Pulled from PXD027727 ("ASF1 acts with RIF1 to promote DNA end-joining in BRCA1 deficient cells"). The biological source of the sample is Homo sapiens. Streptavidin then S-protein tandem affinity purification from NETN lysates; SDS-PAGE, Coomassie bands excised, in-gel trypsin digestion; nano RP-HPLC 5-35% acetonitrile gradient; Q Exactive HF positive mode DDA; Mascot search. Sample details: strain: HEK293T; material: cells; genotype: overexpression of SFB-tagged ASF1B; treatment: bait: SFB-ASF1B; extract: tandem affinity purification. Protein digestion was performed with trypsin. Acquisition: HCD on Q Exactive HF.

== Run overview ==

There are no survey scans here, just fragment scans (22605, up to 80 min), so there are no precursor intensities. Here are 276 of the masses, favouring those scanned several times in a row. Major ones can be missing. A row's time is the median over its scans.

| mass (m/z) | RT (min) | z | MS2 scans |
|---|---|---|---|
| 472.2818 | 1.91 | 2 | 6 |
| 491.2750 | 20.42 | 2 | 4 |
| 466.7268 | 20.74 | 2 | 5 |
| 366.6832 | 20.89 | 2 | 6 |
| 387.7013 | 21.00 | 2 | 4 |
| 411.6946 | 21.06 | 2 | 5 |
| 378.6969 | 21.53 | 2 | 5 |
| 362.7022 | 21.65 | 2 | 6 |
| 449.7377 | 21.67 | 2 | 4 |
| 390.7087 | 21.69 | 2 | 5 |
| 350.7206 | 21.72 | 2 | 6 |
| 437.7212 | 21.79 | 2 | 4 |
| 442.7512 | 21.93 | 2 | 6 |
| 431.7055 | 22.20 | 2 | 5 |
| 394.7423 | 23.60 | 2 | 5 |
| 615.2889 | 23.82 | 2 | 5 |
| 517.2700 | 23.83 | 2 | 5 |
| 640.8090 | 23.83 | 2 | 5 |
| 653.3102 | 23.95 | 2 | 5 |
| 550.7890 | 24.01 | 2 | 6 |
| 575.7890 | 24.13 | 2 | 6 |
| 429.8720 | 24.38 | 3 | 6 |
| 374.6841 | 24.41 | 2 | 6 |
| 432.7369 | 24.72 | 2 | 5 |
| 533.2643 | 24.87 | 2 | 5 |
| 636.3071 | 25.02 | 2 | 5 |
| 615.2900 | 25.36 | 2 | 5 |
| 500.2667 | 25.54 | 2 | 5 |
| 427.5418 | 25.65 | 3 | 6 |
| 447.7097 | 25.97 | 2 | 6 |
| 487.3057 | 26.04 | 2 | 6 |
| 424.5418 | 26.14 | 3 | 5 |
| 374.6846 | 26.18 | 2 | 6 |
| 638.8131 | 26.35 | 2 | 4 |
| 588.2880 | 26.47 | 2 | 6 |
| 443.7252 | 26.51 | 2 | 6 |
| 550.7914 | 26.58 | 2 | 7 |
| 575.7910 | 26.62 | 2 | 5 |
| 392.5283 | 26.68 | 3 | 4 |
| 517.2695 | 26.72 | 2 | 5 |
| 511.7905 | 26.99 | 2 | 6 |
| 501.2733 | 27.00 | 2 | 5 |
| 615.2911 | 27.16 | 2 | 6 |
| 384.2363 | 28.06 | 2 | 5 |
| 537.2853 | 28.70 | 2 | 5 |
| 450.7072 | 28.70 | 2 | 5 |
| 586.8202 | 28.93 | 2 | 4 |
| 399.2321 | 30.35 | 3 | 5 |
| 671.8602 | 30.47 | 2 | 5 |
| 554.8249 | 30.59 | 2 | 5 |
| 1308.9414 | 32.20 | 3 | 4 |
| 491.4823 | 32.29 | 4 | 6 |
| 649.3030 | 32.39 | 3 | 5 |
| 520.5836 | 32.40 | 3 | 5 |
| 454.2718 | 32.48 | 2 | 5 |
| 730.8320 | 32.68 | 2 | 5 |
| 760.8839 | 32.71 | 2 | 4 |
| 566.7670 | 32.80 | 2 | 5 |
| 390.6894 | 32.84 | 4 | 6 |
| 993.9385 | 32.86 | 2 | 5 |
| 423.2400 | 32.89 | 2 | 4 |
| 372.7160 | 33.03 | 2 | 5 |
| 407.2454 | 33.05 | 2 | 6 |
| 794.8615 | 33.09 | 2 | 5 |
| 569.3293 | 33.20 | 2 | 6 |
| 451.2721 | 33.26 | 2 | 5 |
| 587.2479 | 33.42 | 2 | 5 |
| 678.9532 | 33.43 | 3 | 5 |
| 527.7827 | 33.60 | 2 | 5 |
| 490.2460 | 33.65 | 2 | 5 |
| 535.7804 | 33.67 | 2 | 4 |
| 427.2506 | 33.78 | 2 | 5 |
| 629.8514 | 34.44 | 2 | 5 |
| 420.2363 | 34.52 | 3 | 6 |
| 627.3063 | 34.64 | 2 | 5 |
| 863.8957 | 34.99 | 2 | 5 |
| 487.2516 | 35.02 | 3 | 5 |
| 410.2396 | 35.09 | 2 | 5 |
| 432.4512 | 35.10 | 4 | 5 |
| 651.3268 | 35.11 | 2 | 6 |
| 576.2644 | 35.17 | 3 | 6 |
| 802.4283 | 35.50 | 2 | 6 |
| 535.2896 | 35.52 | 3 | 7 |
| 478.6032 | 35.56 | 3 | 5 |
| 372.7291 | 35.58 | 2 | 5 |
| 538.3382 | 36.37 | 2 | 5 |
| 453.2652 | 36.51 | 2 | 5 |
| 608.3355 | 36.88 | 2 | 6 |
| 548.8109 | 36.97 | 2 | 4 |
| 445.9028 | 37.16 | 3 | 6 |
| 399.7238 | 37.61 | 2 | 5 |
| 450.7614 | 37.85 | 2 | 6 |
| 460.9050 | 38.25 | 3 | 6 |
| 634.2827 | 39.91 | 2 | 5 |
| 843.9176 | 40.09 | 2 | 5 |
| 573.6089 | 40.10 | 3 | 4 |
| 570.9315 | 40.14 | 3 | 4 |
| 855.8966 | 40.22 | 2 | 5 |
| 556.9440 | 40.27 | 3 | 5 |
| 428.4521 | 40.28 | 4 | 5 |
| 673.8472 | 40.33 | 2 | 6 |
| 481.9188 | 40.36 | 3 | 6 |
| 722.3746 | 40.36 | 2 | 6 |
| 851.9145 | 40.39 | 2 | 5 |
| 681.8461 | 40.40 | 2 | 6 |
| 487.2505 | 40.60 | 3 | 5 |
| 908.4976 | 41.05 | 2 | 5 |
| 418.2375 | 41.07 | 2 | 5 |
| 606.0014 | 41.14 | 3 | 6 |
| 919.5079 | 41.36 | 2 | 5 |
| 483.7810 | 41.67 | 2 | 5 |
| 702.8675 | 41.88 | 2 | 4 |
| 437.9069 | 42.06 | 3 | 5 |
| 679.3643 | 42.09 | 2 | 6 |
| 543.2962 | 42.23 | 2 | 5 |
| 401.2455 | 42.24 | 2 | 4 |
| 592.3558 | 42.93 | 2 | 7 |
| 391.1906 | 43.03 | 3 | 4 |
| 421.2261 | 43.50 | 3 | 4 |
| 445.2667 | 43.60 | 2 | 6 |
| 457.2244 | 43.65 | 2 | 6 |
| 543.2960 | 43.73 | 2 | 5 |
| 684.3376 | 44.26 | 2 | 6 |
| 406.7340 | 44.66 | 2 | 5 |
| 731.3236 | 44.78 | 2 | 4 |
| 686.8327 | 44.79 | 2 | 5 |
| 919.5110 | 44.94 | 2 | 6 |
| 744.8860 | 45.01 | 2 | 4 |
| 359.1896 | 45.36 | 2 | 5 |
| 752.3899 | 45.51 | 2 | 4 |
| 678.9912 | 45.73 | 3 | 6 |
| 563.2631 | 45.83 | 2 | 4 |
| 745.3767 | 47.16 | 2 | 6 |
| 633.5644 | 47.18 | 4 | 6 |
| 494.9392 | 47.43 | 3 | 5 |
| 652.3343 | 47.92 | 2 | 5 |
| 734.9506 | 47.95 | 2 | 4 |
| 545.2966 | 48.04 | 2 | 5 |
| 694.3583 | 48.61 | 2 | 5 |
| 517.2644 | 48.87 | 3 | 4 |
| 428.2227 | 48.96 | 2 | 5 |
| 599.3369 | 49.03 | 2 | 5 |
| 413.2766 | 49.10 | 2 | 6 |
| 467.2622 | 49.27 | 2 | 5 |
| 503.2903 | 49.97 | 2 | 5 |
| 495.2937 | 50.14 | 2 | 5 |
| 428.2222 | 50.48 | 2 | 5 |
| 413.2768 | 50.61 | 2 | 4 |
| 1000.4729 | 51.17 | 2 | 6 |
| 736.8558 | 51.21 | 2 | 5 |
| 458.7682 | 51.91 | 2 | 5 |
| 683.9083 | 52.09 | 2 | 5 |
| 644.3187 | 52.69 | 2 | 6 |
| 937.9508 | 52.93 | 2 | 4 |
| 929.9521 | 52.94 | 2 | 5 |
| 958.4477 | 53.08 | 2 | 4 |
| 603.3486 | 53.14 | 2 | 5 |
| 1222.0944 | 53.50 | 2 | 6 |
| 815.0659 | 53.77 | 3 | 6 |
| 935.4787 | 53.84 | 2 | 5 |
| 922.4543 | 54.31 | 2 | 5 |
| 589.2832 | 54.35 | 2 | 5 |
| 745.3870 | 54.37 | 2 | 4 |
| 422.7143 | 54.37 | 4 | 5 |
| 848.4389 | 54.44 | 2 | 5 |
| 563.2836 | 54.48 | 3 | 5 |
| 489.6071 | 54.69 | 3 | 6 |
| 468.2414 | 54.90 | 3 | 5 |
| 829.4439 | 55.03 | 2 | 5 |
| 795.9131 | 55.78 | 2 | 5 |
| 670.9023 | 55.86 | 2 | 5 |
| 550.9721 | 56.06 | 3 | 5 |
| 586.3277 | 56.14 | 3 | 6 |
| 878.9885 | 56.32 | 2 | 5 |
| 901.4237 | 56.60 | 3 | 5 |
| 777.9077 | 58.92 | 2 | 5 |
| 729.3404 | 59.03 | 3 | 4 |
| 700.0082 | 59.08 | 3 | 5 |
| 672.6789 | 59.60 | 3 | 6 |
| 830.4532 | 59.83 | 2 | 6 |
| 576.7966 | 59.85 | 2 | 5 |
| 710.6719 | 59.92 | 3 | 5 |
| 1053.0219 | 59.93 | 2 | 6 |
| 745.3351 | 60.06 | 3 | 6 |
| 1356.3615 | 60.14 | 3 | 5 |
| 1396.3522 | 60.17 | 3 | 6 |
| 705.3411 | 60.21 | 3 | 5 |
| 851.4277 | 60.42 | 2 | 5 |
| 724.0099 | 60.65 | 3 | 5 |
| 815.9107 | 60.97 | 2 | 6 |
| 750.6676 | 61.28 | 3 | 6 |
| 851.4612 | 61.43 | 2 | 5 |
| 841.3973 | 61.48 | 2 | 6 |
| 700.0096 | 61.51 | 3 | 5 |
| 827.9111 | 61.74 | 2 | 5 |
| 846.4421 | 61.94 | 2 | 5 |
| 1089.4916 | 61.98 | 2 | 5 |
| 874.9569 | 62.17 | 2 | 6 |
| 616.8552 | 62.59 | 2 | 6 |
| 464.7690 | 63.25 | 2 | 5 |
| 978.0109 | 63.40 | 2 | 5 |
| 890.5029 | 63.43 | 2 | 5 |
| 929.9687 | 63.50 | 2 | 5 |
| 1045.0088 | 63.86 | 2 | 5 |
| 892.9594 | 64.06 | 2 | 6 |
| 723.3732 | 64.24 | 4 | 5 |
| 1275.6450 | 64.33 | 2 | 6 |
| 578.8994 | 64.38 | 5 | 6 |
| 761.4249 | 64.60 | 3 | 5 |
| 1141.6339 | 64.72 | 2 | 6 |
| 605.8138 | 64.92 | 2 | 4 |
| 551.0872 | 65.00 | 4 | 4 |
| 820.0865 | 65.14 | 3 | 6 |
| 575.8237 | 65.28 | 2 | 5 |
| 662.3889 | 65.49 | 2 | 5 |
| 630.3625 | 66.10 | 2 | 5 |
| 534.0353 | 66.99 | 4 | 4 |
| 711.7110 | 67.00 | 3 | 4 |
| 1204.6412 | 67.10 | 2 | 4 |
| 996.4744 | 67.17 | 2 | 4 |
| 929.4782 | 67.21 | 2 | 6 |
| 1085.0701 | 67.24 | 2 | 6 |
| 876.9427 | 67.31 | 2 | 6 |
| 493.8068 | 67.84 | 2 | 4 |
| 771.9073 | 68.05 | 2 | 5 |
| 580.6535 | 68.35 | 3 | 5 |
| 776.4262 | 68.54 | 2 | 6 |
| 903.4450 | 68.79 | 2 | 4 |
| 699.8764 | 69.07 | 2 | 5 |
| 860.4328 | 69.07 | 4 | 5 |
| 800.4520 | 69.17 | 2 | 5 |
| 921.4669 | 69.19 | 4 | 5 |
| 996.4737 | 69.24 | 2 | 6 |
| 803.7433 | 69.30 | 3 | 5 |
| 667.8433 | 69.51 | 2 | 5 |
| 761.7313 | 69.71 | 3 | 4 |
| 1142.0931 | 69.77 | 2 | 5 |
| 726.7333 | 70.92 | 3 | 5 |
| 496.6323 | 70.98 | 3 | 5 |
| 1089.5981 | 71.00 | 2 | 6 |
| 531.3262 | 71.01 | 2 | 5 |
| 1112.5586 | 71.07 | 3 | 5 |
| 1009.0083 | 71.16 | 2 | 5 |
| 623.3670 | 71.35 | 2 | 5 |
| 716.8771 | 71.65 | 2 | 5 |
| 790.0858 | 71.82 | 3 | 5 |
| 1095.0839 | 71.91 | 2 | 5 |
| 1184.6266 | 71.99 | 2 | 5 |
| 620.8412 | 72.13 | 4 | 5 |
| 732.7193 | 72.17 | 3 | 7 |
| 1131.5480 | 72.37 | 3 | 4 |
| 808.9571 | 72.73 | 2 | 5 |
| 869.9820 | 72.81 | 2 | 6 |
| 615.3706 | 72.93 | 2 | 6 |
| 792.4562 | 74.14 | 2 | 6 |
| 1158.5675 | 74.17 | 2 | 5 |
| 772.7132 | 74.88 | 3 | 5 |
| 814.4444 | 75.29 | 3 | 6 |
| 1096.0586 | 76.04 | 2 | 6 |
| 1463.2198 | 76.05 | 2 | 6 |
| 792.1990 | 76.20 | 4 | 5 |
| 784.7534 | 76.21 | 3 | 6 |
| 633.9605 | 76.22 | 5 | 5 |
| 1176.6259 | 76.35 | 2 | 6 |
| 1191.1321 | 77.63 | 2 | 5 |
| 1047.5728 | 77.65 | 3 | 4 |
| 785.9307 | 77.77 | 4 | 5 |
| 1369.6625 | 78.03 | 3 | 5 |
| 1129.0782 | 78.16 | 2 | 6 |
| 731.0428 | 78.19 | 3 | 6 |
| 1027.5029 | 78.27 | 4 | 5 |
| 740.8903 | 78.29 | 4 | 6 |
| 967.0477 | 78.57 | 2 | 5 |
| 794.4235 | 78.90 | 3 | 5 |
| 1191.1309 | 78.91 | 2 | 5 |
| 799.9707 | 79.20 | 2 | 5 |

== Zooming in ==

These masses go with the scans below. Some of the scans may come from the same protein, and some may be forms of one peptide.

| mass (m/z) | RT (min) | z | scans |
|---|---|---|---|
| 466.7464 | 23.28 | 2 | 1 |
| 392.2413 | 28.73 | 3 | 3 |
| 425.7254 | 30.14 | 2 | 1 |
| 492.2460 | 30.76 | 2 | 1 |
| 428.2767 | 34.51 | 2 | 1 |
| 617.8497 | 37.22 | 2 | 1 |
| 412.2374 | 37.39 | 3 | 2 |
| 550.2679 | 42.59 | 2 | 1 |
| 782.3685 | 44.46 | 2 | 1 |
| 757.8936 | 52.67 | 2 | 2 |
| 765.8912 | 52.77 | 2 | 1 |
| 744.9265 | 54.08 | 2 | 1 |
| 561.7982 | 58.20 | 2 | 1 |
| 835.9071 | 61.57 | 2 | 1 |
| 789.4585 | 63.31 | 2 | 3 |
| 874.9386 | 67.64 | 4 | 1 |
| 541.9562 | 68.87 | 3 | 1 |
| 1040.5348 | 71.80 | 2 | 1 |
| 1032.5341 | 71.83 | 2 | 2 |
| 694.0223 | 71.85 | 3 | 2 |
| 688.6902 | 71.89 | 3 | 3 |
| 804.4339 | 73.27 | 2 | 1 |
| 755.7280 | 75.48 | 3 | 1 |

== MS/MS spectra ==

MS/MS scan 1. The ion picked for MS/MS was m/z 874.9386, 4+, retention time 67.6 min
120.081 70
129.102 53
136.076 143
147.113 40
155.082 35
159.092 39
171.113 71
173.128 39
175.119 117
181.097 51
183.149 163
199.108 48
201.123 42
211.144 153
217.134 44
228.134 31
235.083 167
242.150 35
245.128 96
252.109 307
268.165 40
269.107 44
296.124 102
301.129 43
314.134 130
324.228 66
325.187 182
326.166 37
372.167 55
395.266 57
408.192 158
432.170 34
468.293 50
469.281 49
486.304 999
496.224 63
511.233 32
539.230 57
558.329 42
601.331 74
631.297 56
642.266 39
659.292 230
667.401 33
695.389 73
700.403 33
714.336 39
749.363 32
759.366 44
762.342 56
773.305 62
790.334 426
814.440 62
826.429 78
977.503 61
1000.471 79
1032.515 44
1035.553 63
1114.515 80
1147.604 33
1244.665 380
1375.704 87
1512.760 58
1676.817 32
Matched peaks:
- 175.119: y1 +R
- 486.304: y4 +PTI
- 601.331: y5 +D
- 700.403: y6 +V
- 814.440: y7 +N
- 977.503: y8 +Y
- 1147.604: y10 +GL
- 1244.665: y11 +P
- 1375.704: y12 +M
- 1512.760: y13 +H
- 1035.553: y18^2
- 252.109: b2 +NH
- 659.292: b5 +PFY
- 790.334: b6 +M
- 1000.471: b8 +PL
- 1114.515: b9 +N
- 468.293: y4-H2O
- 469.281: y4-NH3
- 235.083: b2-NH3
- 642.266: b5-NH3
- 773.305: b6-NH3
- 631.297: a5
- 762.342: a6
- 155.082: internal PG
- 171.113: internal GL
- 181.097: internal PT-H2O
- 183.149: internal PL-CO
- 199.108: internal PT
- 211.144: internal PL
- 217.134: internal PF-CO
- 228.134: internal LN
- 245.128: internal PF
- 268.165: internal PGL
- 269.107: internal HM
- 296.124: internal PTD-H2O
- 301.129: internal YH
- 314.134: internal PTD
- 324.228: internal PLL
- 325.187: internal PLN
- 372.167: internal AYH
- 395.266: internal PLLA
- 408.192: internal PFY
- 432.170: internal YHM
- 539.230: internal PFYM
- 558.329: internal PLLAY
- 695.389: internal PLLAYH
- 120.081: imm F
- 136.076: imm Y
Candidate: NHPFYMPLNPTDPLLAYHMPGLYNVDPTIR
Match probability: 99%
Source protein: Arginine-glutamic acid dipeptide repeats protein (RERE, Q9P2R6)

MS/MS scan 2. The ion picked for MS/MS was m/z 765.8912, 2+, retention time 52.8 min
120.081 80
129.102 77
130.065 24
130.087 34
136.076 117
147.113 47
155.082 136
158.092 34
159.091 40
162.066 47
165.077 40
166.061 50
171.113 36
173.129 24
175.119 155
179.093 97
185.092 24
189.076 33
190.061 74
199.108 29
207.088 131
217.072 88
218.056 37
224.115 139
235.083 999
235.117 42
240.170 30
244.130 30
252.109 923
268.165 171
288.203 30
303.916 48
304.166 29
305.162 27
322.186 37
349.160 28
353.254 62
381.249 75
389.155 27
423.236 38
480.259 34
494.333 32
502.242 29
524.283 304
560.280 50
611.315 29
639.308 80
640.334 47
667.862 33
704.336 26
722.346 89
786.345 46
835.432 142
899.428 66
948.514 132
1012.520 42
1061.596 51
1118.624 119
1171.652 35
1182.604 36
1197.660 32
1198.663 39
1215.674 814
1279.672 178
Matched peaks:
- 175.119: y1 +R
- 322.186: y2 +F
- 423.236: y3 +T
- 524.283: y4 +T
- 639.308: y5 +D
- 786.345: y6 +M[+15.9949]
- 899.428: y7 +L
- 1012.520: y8 +L
- 1182.604: y10 +GL
- 1279.672: y11 +P
- 640.334: y11^2
- 252.109: b2 +NH
- 349.160: b3 +P
- 158.092: y1-NH3
- 305.162: y2-NH3
- 722.346: y6-CH4SO
- 835.432: y7-CH4SO
- 948.514: y8-CH4SO
- 1061.596: y9-CH4SO
- 1118.624: y10-CH4SO
- 1215.674: y11-CH4SO
- 235.083: b2-NH3
- 389.155: b4-NH3
- 502.242: b5-NH3
- 224.115: a2
- 155.082: internal PG
- 171.113: internal GL
- 235.117: internal HP
- 268.165: internal PGL
- 381.249: internal PGLL
- 494.333: internal PGLLL
- 120.081: imm F
Candidate: NHPGLLLM[+15.9949]DTTFR
Match probability: 99%
Source protein: Pyruvate carboxylase, mitochondrial (PC, P11498)

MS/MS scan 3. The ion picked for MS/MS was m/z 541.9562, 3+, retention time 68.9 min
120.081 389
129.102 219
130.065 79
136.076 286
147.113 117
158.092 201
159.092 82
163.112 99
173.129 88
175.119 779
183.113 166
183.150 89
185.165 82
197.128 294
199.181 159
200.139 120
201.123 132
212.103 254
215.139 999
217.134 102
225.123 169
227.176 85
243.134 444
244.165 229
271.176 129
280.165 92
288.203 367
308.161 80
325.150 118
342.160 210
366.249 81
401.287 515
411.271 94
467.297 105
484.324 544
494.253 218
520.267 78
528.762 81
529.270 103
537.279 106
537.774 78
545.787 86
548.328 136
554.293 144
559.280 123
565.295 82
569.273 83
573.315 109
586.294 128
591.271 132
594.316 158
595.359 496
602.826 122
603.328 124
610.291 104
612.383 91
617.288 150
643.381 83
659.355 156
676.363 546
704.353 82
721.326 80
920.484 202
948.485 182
Matched peaks: none
Candidate: unidentified

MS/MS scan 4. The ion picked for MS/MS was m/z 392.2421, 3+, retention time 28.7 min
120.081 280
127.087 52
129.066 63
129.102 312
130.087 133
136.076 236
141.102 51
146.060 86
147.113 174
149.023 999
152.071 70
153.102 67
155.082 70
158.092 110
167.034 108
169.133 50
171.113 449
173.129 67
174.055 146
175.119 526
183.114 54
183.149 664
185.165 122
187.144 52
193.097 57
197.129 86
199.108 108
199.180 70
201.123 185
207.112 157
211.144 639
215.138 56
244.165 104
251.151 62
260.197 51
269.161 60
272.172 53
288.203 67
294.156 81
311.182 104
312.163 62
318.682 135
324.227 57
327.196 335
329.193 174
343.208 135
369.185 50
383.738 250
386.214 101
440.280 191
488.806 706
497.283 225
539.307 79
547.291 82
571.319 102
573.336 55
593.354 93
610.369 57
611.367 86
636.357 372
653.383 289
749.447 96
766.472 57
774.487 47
Matched peaks:
- 175.119: y1 +R
- 343.208: y3 +PA
- 653.383: y6 +PGR
- 327.196: y6^2
- 766.472: y7 +L
- 383.738: y7^2
- 440.280: y8^2 +L
- 488.806: y9^2 +P
- 199.108: b2 +TP
- 158.092: y1-NH3
- 539.307: y5-NH3
- 636.357: y6-NH3
- 318.682: y6-NH3^2
- 749.447: y7-NH3
- 171.113: a2
- 311.182: internal PGR
- 324.227: internal PLL
Candidate: TPPLLPGRPAR
Match probability: 99%
Source protein: Calcineurin-binding protein cabin-1 (CABIN1, Q9Y6J0)

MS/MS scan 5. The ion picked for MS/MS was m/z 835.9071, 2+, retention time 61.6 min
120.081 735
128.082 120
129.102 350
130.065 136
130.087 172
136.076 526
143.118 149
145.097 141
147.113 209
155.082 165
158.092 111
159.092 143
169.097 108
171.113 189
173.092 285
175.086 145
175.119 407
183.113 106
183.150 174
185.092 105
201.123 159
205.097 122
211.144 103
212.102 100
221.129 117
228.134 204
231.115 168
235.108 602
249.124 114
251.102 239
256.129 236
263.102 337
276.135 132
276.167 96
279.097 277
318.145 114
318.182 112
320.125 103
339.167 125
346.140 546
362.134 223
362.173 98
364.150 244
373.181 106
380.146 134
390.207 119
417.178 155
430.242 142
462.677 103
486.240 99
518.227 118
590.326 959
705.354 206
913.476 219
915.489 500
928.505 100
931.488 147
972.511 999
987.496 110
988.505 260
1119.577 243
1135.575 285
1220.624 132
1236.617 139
Matched peaks:
- 175.119: y1 +R
- 276.167: y2 +T
- 390.207: y3 +N
- 590.326: y5 +SL
- 705.354: y6 +D
- 931.488: y8 +P[+15.9949]L
- 988.505: y9 +G
- 1135.575: y10 +F
- 1236.617: y11 +T
- 263.102: b2 +DF
- 364.150: b3 +T
- 158.092: y1-NH3
- 373.181: y3-NH3
- 913.476: y8-H2O
- 486.240: y9-NH3^2
- 346.140: b3-H2O
- 417.178: b4-H2O
- 518.227: b5-H2O
- 235.108: a2
- 145.097: internal TA-CO
- 155.082: internal TA-H2O
- 173.092: internal TA
- 183.113: internal SL-H2O
- 201.123: internal SL
- 205.097: internal FG
- 221.129: internal FT-CO
- 228.134: internal LN
- 231.115: internal FT-H2O
- 249.124: internal FT
- 318.145: internal FGP[+15.9949]
- 120.081: imm F
Candidate: DFTATFGP[+15.9949]LDSLNTR
Match probability: 45%
Source protein: Pyruvate carboxylase, mitochondrial (PC, P11498), if the peptide is right

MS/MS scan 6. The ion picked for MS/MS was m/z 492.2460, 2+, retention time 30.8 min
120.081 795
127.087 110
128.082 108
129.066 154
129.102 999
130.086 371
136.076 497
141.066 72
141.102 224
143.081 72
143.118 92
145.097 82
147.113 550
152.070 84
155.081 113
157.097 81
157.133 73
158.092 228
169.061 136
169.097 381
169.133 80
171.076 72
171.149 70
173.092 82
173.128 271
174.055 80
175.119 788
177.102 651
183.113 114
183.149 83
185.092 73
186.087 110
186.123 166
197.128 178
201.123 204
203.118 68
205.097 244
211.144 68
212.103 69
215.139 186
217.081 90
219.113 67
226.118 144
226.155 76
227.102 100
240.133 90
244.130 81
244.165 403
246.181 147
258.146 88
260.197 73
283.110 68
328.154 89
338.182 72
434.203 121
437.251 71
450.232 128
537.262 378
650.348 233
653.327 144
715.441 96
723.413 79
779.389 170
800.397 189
Matched peaks:
- 175.119: y1 +R
- 450.232: y4 +SST
- 537.262: y5 +S
- 650.348: y6 +L
- 779.389: y7 +E
- 205.097: b2 +GF
- 158.092: y1-NH3
- 177.102: a2
- 120.081: imm F
Candidate: GFELSSSTR
Match probability: 99%
Source protein: Phosphatidylinositol 4-phosphate 3-kinase C2 domain-containing subunit alpha (PIK3C2A, O00443)

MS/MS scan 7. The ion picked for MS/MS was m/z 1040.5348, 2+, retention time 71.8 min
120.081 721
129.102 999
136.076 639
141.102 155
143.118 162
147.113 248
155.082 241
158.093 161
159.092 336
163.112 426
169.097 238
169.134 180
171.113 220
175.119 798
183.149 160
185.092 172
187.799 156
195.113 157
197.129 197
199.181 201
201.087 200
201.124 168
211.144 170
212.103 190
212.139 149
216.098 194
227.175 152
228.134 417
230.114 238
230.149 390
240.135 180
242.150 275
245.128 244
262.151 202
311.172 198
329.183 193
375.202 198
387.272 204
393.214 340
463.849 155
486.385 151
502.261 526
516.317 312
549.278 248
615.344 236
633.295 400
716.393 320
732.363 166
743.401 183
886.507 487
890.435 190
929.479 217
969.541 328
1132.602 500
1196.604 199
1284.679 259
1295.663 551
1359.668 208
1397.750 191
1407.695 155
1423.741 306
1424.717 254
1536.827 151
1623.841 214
Matched peaks:
- 175.119: y1 +R
- 387.272: y3 +LV
- 516.317: y4 +E
- 716.393: y6 +AE
- 886.507: y8 +GL
- 1196.604: y10 +YM[+15.9949]
- 1359.668: y11 +Y
- 230.149: b2 +TK
- 393.214: b3 +Y
- 158.093: y1-NH3
- 969.541: y9-CH4SO
- 1132.602: y10-CH4SO
- 1295.663: y11-CH4SO
- 1623.841: y14-CH4SO
- 212.139: b2-H2O
- 375.202: b3-H2O
- 242.150: internal GLA
- 311.172: internal SLQ-H2O
- 329.183: internal SLQ
- 136.076: imm Y
Candidate: TKYSLQYYM[+15.9949]GLAEELVR
Match probability: 99%
Source protein: Pyruvate carboxylase, mitochondrial (PC, P11498)

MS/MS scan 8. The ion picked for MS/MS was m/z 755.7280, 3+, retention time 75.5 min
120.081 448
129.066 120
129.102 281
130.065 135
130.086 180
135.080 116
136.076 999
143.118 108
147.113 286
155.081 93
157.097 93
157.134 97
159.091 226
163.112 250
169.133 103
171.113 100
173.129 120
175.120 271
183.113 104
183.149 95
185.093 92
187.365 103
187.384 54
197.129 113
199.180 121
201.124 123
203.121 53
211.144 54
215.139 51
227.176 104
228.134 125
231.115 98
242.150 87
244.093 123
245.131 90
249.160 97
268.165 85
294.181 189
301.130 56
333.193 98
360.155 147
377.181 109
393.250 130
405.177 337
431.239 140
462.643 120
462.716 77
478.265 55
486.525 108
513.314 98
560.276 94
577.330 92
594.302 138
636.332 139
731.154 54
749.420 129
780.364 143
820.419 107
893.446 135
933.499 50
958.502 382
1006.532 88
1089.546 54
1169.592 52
Matched peaks:
- 147.113: y1 +K
- 294.181: y2 +F
- 431.239: y3 +H
- 594.302: y4 +Y
- 780.364: y6 +AD
- 893.446: y7 +L
- 1006.532: y8 +L
- 1169.592: y9 +Y
- 185.093: b2 +PS
- 478.265: b5 +PPV
- 577.330: b6 +V
- 820.419: b8 +NE
- 933.499: b9 +L
- 129.102: y1-H2O
- 130.086: y1-NH3
- 157.097: a2
- 393.250: internal PPVV
- 636.332: internal PPVVNE
- 120.081: imm F
- 136.076: imm Y
Candidate: PSPPVVNELYYLLADYHFK
Match probability: 99%
Source protein: Calcineurin-binding protein cabin-1 (CABIN1, Q9Y6J0)

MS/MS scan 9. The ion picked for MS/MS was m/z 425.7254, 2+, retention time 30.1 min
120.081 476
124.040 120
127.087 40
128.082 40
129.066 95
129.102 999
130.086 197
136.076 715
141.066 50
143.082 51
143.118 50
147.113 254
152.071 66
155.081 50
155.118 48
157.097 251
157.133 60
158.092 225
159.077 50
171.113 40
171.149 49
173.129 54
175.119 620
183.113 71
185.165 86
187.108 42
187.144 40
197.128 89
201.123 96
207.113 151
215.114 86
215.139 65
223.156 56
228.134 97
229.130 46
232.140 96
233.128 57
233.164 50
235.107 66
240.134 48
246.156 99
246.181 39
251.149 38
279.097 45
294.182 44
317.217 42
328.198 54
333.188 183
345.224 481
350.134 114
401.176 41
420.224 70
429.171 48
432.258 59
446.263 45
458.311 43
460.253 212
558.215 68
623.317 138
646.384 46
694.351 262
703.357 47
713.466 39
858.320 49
Matched peaks:
- 175.119: y1 +R
- 232.140: y2 +G
- 345.224: y3 +L
- 460.253: y4 +D
- 623.317: y5 +Y
- 694.351: y6 +A
- 157.097: b2 +GV
- 228.134: b3 +A
- 158.092: y1-NH3
- 215.114: y2-NH3
- 328.198: y3-NH3
- 129.102: a2
- 143.118: internal VA-CO
- 171.113: internal VA
- 207.113: internal AY-CO
- 235.107: internal AY
- 279.097: internal YD
- 350.134: internal AYD
- 136.076: imm Y
Candidate: GVAYDLGR
Match probability: 99%
Source protein: Calcineurin-binding protein cabin-1 (CABIN1, Q9Y6J0)

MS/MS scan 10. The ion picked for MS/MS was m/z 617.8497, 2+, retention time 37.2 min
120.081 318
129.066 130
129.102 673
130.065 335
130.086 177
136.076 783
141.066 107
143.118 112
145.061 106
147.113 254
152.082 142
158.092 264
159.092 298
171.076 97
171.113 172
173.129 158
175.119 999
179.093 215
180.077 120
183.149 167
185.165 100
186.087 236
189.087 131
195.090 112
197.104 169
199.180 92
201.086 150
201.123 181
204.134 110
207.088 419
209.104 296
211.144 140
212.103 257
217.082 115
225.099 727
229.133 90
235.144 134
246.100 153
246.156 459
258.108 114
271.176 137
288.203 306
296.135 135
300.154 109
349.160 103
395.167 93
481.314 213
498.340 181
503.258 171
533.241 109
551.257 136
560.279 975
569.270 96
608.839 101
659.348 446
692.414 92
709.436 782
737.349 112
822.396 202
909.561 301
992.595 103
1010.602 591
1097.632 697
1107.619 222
Matched peaks:
- 175.119: y1 +R
- 288.203: y2 +L
- 498.340: y4 +PL
- 709.436: y6 +PN
- 1010.602: y9 +TSL
- 1097.632: y10 +S
- 225.099: b2 +HS
- 158.092: y1-NH3
- 271.176: y2-NH3
- 481.314: y4-NH3
- 692.414: y6-NH3
- 992.595: y9-H2O
- 207.088: b2-H2O
- 395.167: b4-H2O
- 197.104: a2
- 608.839: p-H2O^2
Candidate: HSTSLPNPLLR
Match probability: 99%
Source protein: Calcineurin-binding protein cabin-1 (CABIN1, Q9Y6J0)

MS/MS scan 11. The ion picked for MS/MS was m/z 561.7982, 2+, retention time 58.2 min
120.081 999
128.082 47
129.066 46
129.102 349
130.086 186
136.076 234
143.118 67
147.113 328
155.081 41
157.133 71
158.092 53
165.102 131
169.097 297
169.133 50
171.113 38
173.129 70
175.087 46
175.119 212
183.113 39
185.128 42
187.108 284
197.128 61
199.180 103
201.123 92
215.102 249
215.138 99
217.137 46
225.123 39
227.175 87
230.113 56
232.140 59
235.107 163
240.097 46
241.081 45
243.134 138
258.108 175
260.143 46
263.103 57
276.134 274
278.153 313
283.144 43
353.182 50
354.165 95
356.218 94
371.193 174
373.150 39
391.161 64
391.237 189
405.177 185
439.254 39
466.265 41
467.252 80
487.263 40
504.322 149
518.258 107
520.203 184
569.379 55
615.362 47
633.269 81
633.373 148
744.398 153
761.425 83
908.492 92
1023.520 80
Matched peaks:
- 147.113: y1 +K
- 278.153: y2 +M
- 391.237: y3 +L
- 504.322: y4 +L
- 761.425: y6 +QE
- 908.492: y7 +F
- 1023.520: y8 +D
- 215.102: b2 +VD
- 129.102: y1-H2O
- 130.086: y1-NH3
- 260.143: y2-H2O
- 744.398: y6-NH3
- 187.108: a2
- 199.180: internal LL-CO
- 215.138: internal EL-CO
- 225.123: internal EL-H2O
- 227.175: internal LL
- 230.113: internal QE-CO
- 235.107: internal DF-CO
- 240.097: internal QE-H2O
- 243.134: internal EL
- 258.108: internal QE
- 263.103: internal DF
- 276.134: internal FQ
- 353.182: internal QEL-H2O
- 356.218: internal ELL
- 371.193: internal QEL
- 391.161: internal DFQ
- 405.177: internal FQE
- 518.258: internal FQEL
- 520.203: internal DFQE
- 120.081: imm F
Candidate: VDFQELLMK
Match probability: 99%
Source protein: Calcineurin-binding protein cabin-1 (CABIN1, Q9Y6J0)

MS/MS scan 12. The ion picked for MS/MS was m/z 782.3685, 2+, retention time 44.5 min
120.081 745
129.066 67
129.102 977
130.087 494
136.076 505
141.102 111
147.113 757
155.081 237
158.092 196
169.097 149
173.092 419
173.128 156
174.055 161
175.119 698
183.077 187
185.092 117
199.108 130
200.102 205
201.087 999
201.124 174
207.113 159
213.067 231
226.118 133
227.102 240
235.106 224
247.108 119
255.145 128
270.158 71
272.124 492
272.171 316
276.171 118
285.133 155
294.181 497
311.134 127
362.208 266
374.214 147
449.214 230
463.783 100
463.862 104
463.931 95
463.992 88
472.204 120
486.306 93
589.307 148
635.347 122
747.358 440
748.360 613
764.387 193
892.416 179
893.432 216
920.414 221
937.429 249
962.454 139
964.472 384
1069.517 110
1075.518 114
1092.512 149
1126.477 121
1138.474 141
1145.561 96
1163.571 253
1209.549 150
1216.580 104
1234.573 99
Matched peaks: none
Candidate: unidentified

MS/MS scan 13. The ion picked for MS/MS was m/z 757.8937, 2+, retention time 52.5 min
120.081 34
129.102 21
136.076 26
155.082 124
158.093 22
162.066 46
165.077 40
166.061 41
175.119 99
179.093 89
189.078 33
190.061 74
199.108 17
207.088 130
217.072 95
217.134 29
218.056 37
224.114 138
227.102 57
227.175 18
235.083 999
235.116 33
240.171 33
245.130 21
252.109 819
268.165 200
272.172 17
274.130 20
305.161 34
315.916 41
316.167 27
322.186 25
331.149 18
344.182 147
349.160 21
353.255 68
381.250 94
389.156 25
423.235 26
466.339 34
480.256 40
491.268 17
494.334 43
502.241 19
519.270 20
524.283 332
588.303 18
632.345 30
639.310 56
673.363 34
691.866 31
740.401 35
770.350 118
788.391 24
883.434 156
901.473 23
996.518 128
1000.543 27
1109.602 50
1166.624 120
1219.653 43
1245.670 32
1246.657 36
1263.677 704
Compared with scan 2, this peptide measures about 16.00 Da lighter. Shared peaks include that scan's b2, b3, y1, y2, y3, y4 and y5. Shifted by that mass: that scan's y6 to 770.350, y7 to 883.434, y8 to 996.518, y10 to 1166.624, y11 to 1263.677.
Matched peaks:
- 175.119: y1 +R
- 322.186: y2 +F
- 423.235: y3 +T
- 524.283: y4 +T
- 639.310: y5 +D
- 770.350: y6 +M
- 883.434: y7 +L
- 996.518: y8 +L
- 1109.602: y9 +L
- 1166.624: y10 +G
- 1263.677: y11 +P
- 252.109: b2 +NH
- 349.160: b3 +P
- 519.270: b5 +GL
- 632.345: b6 +L
- 158.093: y1-NH3
- 305.161: y2-NH3
- 1245.670: y11-H2O
- 1246.657: y11-NH3
- 691.866: y12-H2O^2
- 235.083: b2-NH3
- 331.149: b3-H2O
- 389.156: b4-NH3
- 502.241: b5-NH3
- 588.303: b11-H2O^2
- 224.114: a2
- 155.082: internal PG
- 227.175: internal LL
- 245.130: internal LM
- 268.165: internal PGL
- 381.250: internal PGLL
- 494.334: internal PGLLL
- 120.081: imm F
Candidate: NHPGLLLMDTTFR
Match probability: 99%
Source protein: Pyruvate carboxylase, mitochondrial (PC, P11498)

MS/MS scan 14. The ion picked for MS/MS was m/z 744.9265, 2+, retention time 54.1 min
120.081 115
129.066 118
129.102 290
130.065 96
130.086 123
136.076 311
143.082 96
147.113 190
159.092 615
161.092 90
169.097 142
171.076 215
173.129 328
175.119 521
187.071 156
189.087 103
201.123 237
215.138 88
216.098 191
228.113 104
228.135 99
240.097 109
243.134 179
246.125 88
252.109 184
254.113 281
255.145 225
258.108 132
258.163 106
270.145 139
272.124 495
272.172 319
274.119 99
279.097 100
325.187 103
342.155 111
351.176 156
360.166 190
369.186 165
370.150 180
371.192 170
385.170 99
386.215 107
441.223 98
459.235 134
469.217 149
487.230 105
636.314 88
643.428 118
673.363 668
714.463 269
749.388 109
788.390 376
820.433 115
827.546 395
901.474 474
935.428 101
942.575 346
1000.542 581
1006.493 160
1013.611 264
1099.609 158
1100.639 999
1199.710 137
Matched peaks:
- 175.119: y1 +R
- 643.428: y5
- 714.463: y6 +A
- 827.546: y7 +L
- 942.575: y8 +D
- 1013.611: y9 +A
- 1100.639: y10 +S
- 1199.710: y11 +V
- 189.087: b2 +TS
- 171.076: b2-H2O
- 272.124: b3-H2O
- 371.192: b4-H2O
- 161.092: a2
Candidate: TSTVSADLANLLKR
Match probability: 99%
Source protein: Calcineurin-binding protein cabin-1 (CABIN1, Q9Y6J0)
Likely interfering peptide: GGSWVVIDSSINPR, charge 2, m/z 743.89; its peaks: y2 272.172, y3 386.215, b5 487.230, y6 673.363, y7 788.390, y8 901.474, y9 1000.542, y10 1099.609

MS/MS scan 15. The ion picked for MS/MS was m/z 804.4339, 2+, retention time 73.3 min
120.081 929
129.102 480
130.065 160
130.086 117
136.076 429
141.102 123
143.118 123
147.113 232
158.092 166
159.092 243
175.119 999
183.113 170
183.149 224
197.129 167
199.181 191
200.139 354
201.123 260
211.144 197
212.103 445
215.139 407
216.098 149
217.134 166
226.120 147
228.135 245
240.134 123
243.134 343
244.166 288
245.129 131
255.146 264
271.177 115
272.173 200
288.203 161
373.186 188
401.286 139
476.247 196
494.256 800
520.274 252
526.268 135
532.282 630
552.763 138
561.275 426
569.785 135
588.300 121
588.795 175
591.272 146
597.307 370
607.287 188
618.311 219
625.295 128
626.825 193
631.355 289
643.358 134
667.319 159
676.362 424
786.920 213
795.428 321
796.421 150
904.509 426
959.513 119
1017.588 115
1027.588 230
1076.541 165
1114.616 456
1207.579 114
Matched peaks: none
Candidate: unassigned

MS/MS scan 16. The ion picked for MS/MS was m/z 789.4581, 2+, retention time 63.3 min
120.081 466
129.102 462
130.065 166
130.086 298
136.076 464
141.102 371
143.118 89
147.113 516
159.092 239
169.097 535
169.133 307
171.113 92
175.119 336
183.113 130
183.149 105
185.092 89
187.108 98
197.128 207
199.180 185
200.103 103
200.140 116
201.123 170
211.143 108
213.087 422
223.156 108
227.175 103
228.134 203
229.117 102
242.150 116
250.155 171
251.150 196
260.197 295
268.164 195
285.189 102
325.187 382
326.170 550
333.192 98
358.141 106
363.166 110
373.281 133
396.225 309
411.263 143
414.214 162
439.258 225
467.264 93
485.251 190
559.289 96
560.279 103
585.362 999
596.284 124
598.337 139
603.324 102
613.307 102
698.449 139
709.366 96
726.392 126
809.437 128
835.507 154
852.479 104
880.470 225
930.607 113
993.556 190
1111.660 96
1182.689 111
Matched peaks:
- 147.113: y1 +K
- 260.197: y2 +I
- 373.281: y3 +I
- 585.362: y5 +PD
- 698.449: y6 +I
- 835.507: y7 +H
- 1111.660: y9 +YL
- 1182.689: y10 +A
- 169.097: b2 +AP
- 268.164: b3 +V
- 396.225: b4 +Q
- 467.264: b5 +A
- 880.470: b8 +YLH
- 993.556: b9 +I
- 603.324: b11^2 +PD
- 129.102: y1-H2O
- 130.086: y1-NH3
- 250.155: b3-H2O
- 613.307: b6-NH3
- 726.392: b7-NH3
- 141.102: a2
- 852.479: a8
- 169.133: internal PV-CO
- 183.149: internal IP-CO
- 185.092: internal PD-CO
- 197.128: internal PV
- 199.180: internal II-CO
- 200.103: internal QA
- 200.140: internal VQ-CO
- 201.123: internal DI-CO
- 211.143: internal IP
- 213.087: internal PD
- 223.156: internal LH-CO
- 227.175: internal II
- 228.134: internal VQ
- 229.117: internal DI
- 251.150: internal LH
- 325.187: internal PVQ
- 326.170: internal IPD
- 363.166: internal QAY
- 414.214: internal YLH
- 439.258: internal IPDI
- 485.251: internal AYLH
- 559.289: internal PVQAY
- 136.076: imm Y
Candidate: APVQAYLHIPDIIK
Match probability: 99%
Source protein: Pyruvate carboxylase, mitochondrial (PC, P11498)

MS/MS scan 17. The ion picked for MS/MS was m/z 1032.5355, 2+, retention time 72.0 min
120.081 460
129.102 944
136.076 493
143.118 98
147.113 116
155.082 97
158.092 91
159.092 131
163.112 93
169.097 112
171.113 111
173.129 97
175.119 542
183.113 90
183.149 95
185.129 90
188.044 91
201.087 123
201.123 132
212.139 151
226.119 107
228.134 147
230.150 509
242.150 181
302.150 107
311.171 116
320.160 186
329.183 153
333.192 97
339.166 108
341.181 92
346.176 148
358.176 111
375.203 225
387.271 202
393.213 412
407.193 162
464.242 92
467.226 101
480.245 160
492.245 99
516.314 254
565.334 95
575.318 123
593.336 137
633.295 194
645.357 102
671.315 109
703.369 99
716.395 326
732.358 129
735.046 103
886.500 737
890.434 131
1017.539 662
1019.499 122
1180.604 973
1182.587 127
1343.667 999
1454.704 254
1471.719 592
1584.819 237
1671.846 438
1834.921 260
Relative to scan 7, the neutral mass is about 16.00 Da lighter. The peaks in common include that scan's b2, b3, y1, y3, y4, y6 and y8. Shifted by that mass: scan 7's y10 to 1180.604, y11 to 1343.667.
Matched peaks:
- 175.119: y1 +R
- 387.271: y3 +LV
- 516.314: y4 +E
- 645.357: y5 +E
- 716.395: y6 +A
- 886.500: y8 +GL
- 1017.539: y9 +M
- 1180.604: y10 +Y
- 1343.667: y11 +Y
- 1471.719: y12 +Q
- 1584.819: y13 +L
- 1671.846: y14 +S
- 1834.921: y15 +Y
- 230.150: b2 +TK
- 393.213: b3 +Y
- 480.245: b4 +S
- 158.092: y1-NH3
- 1454.704: y12-NH3
- 212.139: b2-H2O
- 375.203: b3-H2O
- 575.318: b5-H2O
- 143.118: internal GL-CO
- 171.113: internal GL
- 173.129: internal SL-CO
- 183.113: internal SL-H2O
- 185.129: internal LA
- 201.087: internal AE
- 201.123: internal SL
- 242.150: internal LQ
- 311.171: internal SLQ-H2O
- 329.183: internal SLQ
- 492.245: internal YSLQ
- 136.076: imm Y
Candidate: TKYSLQYYMGLAEELVR
Match probability: 99%
Source protein: Pyruvate carboxylase, mitochondrial (PC, P11498)

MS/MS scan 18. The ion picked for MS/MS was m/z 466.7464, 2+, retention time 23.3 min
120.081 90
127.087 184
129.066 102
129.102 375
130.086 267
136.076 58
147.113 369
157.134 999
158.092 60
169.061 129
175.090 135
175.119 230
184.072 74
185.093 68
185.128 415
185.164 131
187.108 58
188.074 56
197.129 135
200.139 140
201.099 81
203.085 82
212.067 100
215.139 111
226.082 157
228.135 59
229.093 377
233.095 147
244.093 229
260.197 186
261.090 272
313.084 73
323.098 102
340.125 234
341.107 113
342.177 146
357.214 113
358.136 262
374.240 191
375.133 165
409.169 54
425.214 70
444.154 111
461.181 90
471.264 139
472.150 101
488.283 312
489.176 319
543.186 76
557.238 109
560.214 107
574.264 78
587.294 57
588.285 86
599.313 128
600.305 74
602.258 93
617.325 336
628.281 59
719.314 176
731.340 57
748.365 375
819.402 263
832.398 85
Matched peaks:
- 147.113: y1 +K
- 260.197: y2 +I
- 374.240: y3 +N
- 488.283: y4 +N
- 617.325: y5 +E
- 748.365: y6 +M
- 819.402: y7 +A
- 185.128: b2 +LA
- 129.102: y1-H2O
- 130.086: y1-NH3
- 357.214: y3-NH3
- 599.313: y5-H2O
- 731.340: y6-NH3
- 157.134: a2
- 340.125: internal ENN-H2O
- 342.177: internal NNI
- 358.136: internal ENN
- 375.133: internal MEN
- 489.176: internal MENN
Candidate: LAMENNIK
Match probability: 99%
Source protein: Lipoamide acyltransferase component of branched-chain alpha-keto acid dehydrogenase complex, mitochondrial (DBT, P11182)

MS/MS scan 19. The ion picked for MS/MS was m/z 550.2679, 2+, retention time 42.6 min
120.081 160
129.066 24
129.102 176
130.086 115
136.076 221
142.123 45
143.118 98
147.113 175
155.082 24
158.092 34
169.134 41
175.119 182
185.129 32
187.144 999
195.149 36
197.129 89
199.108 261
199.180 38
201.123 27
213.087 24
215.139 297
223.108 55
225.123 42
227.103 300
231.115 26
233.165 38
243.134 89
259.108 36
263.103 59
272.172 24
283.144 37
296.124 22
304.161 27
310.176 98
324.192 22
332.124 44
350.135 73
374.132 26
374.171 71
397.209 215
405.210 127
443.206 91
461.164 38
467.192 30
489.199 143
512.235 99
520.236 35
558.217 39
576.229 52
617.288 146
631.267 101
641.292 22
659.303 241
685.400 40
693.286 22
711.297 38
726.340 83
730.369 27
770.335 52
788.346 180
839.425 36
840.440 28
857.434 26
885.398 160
Matched peaks:
- 147.113: y1 +K
- 310.176: y2 +Y
- 397.209: y3 +S
- 512.235: y4 +D
- 659.303: y5 +F
- 788.346: y6 +E
- 885.398: y7 +P
- 443.206: y7^2
- 215.139: b2 +TL
- 129.102: y1-H2O
- 130.086: y1-NH3
- 641.292: y5-H2O
- 770.335: y6-H2O
- 197.129: b2-H2O
- 187.144: a2
- 199.108: internal PE-CO
- 227.103: internal PE
- 263.103: internal FD
- 332.124: internal FDS-H2O
- 350.135: internal FDS
- 374.171: internal PEF
- 489.199: internal PEFD
- 576.229: internal PEFDS
- 120.081: imm F
- 136.076: imm Y
Candidate: TLPEFDSYK
Match probability: 99%
Source protein: Calcineurin-binding protein cabin-1 (CABIN1, Q9Y6J0)

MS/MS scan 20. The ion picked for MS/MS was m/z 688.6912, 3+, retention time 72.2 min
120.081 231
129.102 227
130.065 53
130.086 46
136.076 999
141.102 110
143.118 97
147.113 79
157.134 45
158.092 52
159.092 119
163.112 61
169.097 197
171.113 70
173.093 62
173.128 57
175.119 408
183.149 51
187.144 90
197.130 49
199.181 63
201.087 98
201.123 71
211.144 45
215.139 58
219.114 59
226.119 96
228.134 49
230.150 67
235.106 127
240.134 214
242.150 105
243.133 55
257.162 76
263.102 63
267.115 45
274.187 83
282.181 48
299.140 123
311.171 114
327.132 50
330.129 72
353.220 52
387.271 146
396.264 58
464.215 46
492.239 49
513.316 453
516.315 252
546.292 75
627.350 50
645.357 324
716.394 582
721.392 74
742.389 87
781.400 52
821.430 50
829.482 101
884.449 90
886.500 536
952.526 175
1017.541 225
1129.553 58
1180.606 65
Same neutral mass as scan 17, in a different charge state and at about the same time. Shared peaks include that scan's y1, y3, y4, y5, y6, y8, y9 and y10.
Matched peaks:
- 175.119: y1 +R
- 274.187: y2 +V
- 387.271: y3 +L
- 516.315: y4 +E
- 645.357: y5 +E
- 716.394: y6 +A
- 829.482: y7 +L
- 886.500: y8 +G
- 1017.541: y9 +M
- 1180.606: y10 +Y
- 230.150: b2 +TK
- 721.392: b6
- 884.449: b7 +Y
- 158.092: y1-NH3
- 257.162: y2-NH3
- 627.350: y5-H2O
- 143.118: internal GL-CO
- 171.113: internal GL
- 173.093: internal AE-CO
- 173.128: internal SL-CO
- 201.087: internal AE
- 201.123: internal SL
- 215.139: internal EL-CO
- 242.150: internal LQ
- 243.133: internal EL
- 299.140: internal YY-CO
- 327.132: internal YY
- 330.129: internal AEE
- 136.076: imm Y
Candidate: TKYSLQYYMGLAEELVR
Match probability: 99%
Source protein: Pyruvate carboxylase, mitochondrial (PC, P11498)

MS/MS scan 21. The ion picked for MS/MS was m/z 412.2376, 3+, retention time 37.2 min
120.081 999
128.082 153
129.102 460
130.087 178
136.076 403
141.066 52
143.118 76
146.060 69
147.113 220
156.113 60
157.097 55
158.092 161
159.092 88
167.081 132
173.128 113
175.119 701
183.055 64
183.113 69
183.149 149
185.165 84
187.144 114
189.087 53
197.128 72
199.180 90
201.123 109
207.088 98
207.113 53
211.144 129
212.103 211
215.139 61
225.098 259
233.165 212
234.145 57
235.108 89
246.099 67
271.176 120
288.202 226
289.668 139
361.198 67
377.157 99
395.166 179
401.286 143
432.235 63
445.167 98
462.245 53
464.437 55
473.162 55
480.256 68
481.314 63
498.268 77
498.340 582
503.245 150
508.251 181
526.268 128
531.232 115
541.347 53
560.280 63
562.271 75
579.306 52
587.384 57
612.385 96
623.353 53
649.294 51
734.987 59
Same neutral mass as scan 10, at another charge and at about the same time. Shared peaks include that scan's b2, y1, y2 and y4.
Matched peaks:
- 175.119: y1 +R
- 288.202: y2 +L
- 401.286: y3 +L
- 498.340: y4 +P
- 612.385: y5 +N
- 225.098: b2 +HS
- 526.268: b5 +TSL
- 158.092: y1-NH3
- 271.176: y2-NH3
- 481.314: y4-NH3
- 207.088: b2-H2O
- 395.166: b4-H2O
- 508.251: b5-H2O
- 498.268: a5
Candidate: HSTSLPNPLLR
Match probability: 99%
Source protein: Calcineurin-binding protein cabin-1 (CABIN1, Q9Y6J0)

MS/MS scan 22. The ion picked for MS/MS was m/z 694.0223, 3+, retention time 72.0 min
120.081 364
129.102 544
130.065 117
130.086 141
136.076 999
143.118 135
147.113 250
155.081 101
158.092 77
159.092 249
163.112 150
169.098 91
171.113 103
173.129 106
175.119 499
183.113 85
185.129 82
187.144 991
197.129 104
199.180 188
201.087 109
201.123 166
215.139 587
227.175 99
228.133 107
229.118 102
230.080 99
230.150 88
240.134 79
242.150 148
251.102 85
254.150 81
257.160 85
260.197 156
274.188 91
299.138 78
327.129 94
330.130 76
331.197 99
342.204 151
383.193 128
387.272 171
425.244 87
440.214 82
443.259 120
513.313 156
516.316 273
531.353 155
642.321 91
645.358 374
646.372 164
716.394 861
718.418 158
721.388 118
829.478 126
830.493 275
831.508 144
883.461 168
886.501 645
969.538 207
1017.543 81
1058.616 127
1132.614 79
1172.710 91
The same neutral mass as scan 7, in a different charge state and at about the same time. The peaks in common include that scan's b2, y1, y3, y4, y6 and y8.
Matched peaks:
- 175.119: y1 +R
- 274.188: y2 +V
- 387.272: y3 +L
- 516.316: y4 +E
- 645.358: y5 +E
- 716.394: y6 +A
- 829.478: y7 +L
- 886.501: y8 +G
- 230.150: b2 +TK
- 721.388: b6
- 158.092: y1-NH3
- 257.160: y2-NH3
- 969.538: y9-CH4SO
- 242.150: internal GLA
- 330.130: internal AEE
- 342.204: internal ELV
- 136.076: imm Y
Candidate: TKYSLQYYM[+15.9949]GLAEELVR
Match probability: 98%
Source protein: Pyruvate carboxylase, mitochondrial (PC, P11498)

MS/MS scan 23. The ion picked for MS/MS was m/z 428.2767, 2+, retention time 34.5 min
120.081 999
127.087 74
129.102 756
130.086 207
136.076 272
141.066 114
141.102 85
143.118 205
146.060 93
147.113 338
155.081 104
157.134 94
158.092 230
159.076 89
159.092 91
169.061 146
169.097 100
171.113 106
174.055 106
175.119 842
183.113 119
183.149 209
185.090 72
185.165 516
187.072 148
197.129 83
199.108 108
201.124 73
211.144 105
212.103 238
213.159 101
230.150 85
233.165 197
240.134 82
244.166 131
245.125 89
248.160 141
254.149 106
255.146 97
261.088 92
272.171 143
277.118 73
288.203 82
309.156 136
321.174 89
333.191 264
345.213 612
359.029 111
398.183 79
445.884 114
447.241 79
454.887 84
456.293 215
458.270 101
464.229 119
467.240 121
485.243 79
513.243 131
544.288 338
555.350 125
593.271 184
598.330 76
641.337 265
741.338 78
Matched peaks:
- 175.119: y1 +R
- 272.171: y2 +P
- 456.293: b4
- 158.092: y1-NH3
- 255.146: y2-NH3
- 183.113: b2-NH3
Candidate: KAKQKPR
Match probability: 90%
Source protein: Diacylglycerol kinase theta (DGKQ, P52824)

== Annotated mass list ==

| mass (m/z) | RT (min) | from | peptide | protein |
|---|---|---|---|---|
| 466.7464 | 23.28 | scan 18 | LAMENNIK | DBT |
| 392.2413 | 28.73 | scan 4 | TPPLLPGRPAR | CABIN1 |
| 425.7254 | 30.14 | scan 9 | GVAYDLGR | CABIN1 |
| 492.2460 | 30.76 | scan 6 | GFELSSSTR | PIK3C2A |
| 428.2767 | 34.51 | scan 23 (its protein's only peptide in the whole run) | KAKQKPR | DGKQ (rests on one peptide) |
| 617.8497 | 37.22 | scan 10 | HSTSLPNPLLR | CABIN1 |
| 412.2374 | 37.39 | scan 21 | HSTSLPNPLLR | CABIN1 |
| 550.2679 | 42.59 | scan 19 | TLPEFDSYK | CABIN1 |
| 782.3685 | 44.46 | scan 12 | unassigned | - |
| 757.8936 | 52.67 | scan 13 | NHPGLLLMDTTFR | PC |
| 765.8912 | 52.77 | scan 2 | NHPGLLLM[+15.9949]DTTFR | PC |
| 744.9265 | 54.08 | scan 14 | TSTVSADLANLLKR | CABIN1 |
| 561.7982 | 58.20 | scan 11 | VDFQELLMK | CABIN1 |
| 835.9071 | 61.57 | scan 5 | DFTATFGP[+15.9949]LDSLNTR (only a guess) | PC, if the peptide is right |
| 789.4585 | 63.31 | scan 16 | APVQAYLHIPDIIK | PC |
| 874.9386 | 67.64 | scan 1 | NHPFYMPLNPTDPLLAYHMPGLYNVDPTIR | RERE |
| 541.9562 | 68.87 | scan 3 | unassigned | - |
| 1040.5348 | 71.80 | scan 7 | TKYSLQYYM[+15.9949]GLAEELVR | PC |
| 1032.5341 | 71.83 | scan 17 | TKYSLQYYMGLAEELVR | PC |
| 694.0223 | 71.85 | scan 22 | TKYSLQYYM[+15.9949]GLAEELVR | PC |
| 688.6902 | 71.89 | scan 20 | TKYSLQYYMGLAEELVR | PC |
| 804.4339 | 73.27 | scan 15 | unassigned | - |
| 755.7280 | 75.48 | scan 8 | PSPPVVNELYYLLADYHFK | CABIN1 |

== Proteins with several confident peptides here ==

- Scans 2, 7, 13, 16, 17, 20 and 22: 3 peptides of Pyruvate carboxylase, mitochondrial (PC, P11498). These scans cover residues 91-104, 559-571 and 716-732 of its 1178 residues. Scan 5 may belong here too.
- Scans 4, 8, 9, 10, 11, 14, 19 and 21: 7 peptides of Calcineurin-binding protein cabin-1 (CABIN1, Q9Y6J0). These scans cover residues 408-416, 521-531, 989-1011, 1049-1067, 1776-1786 and 1873-1880 of its 2220 residues.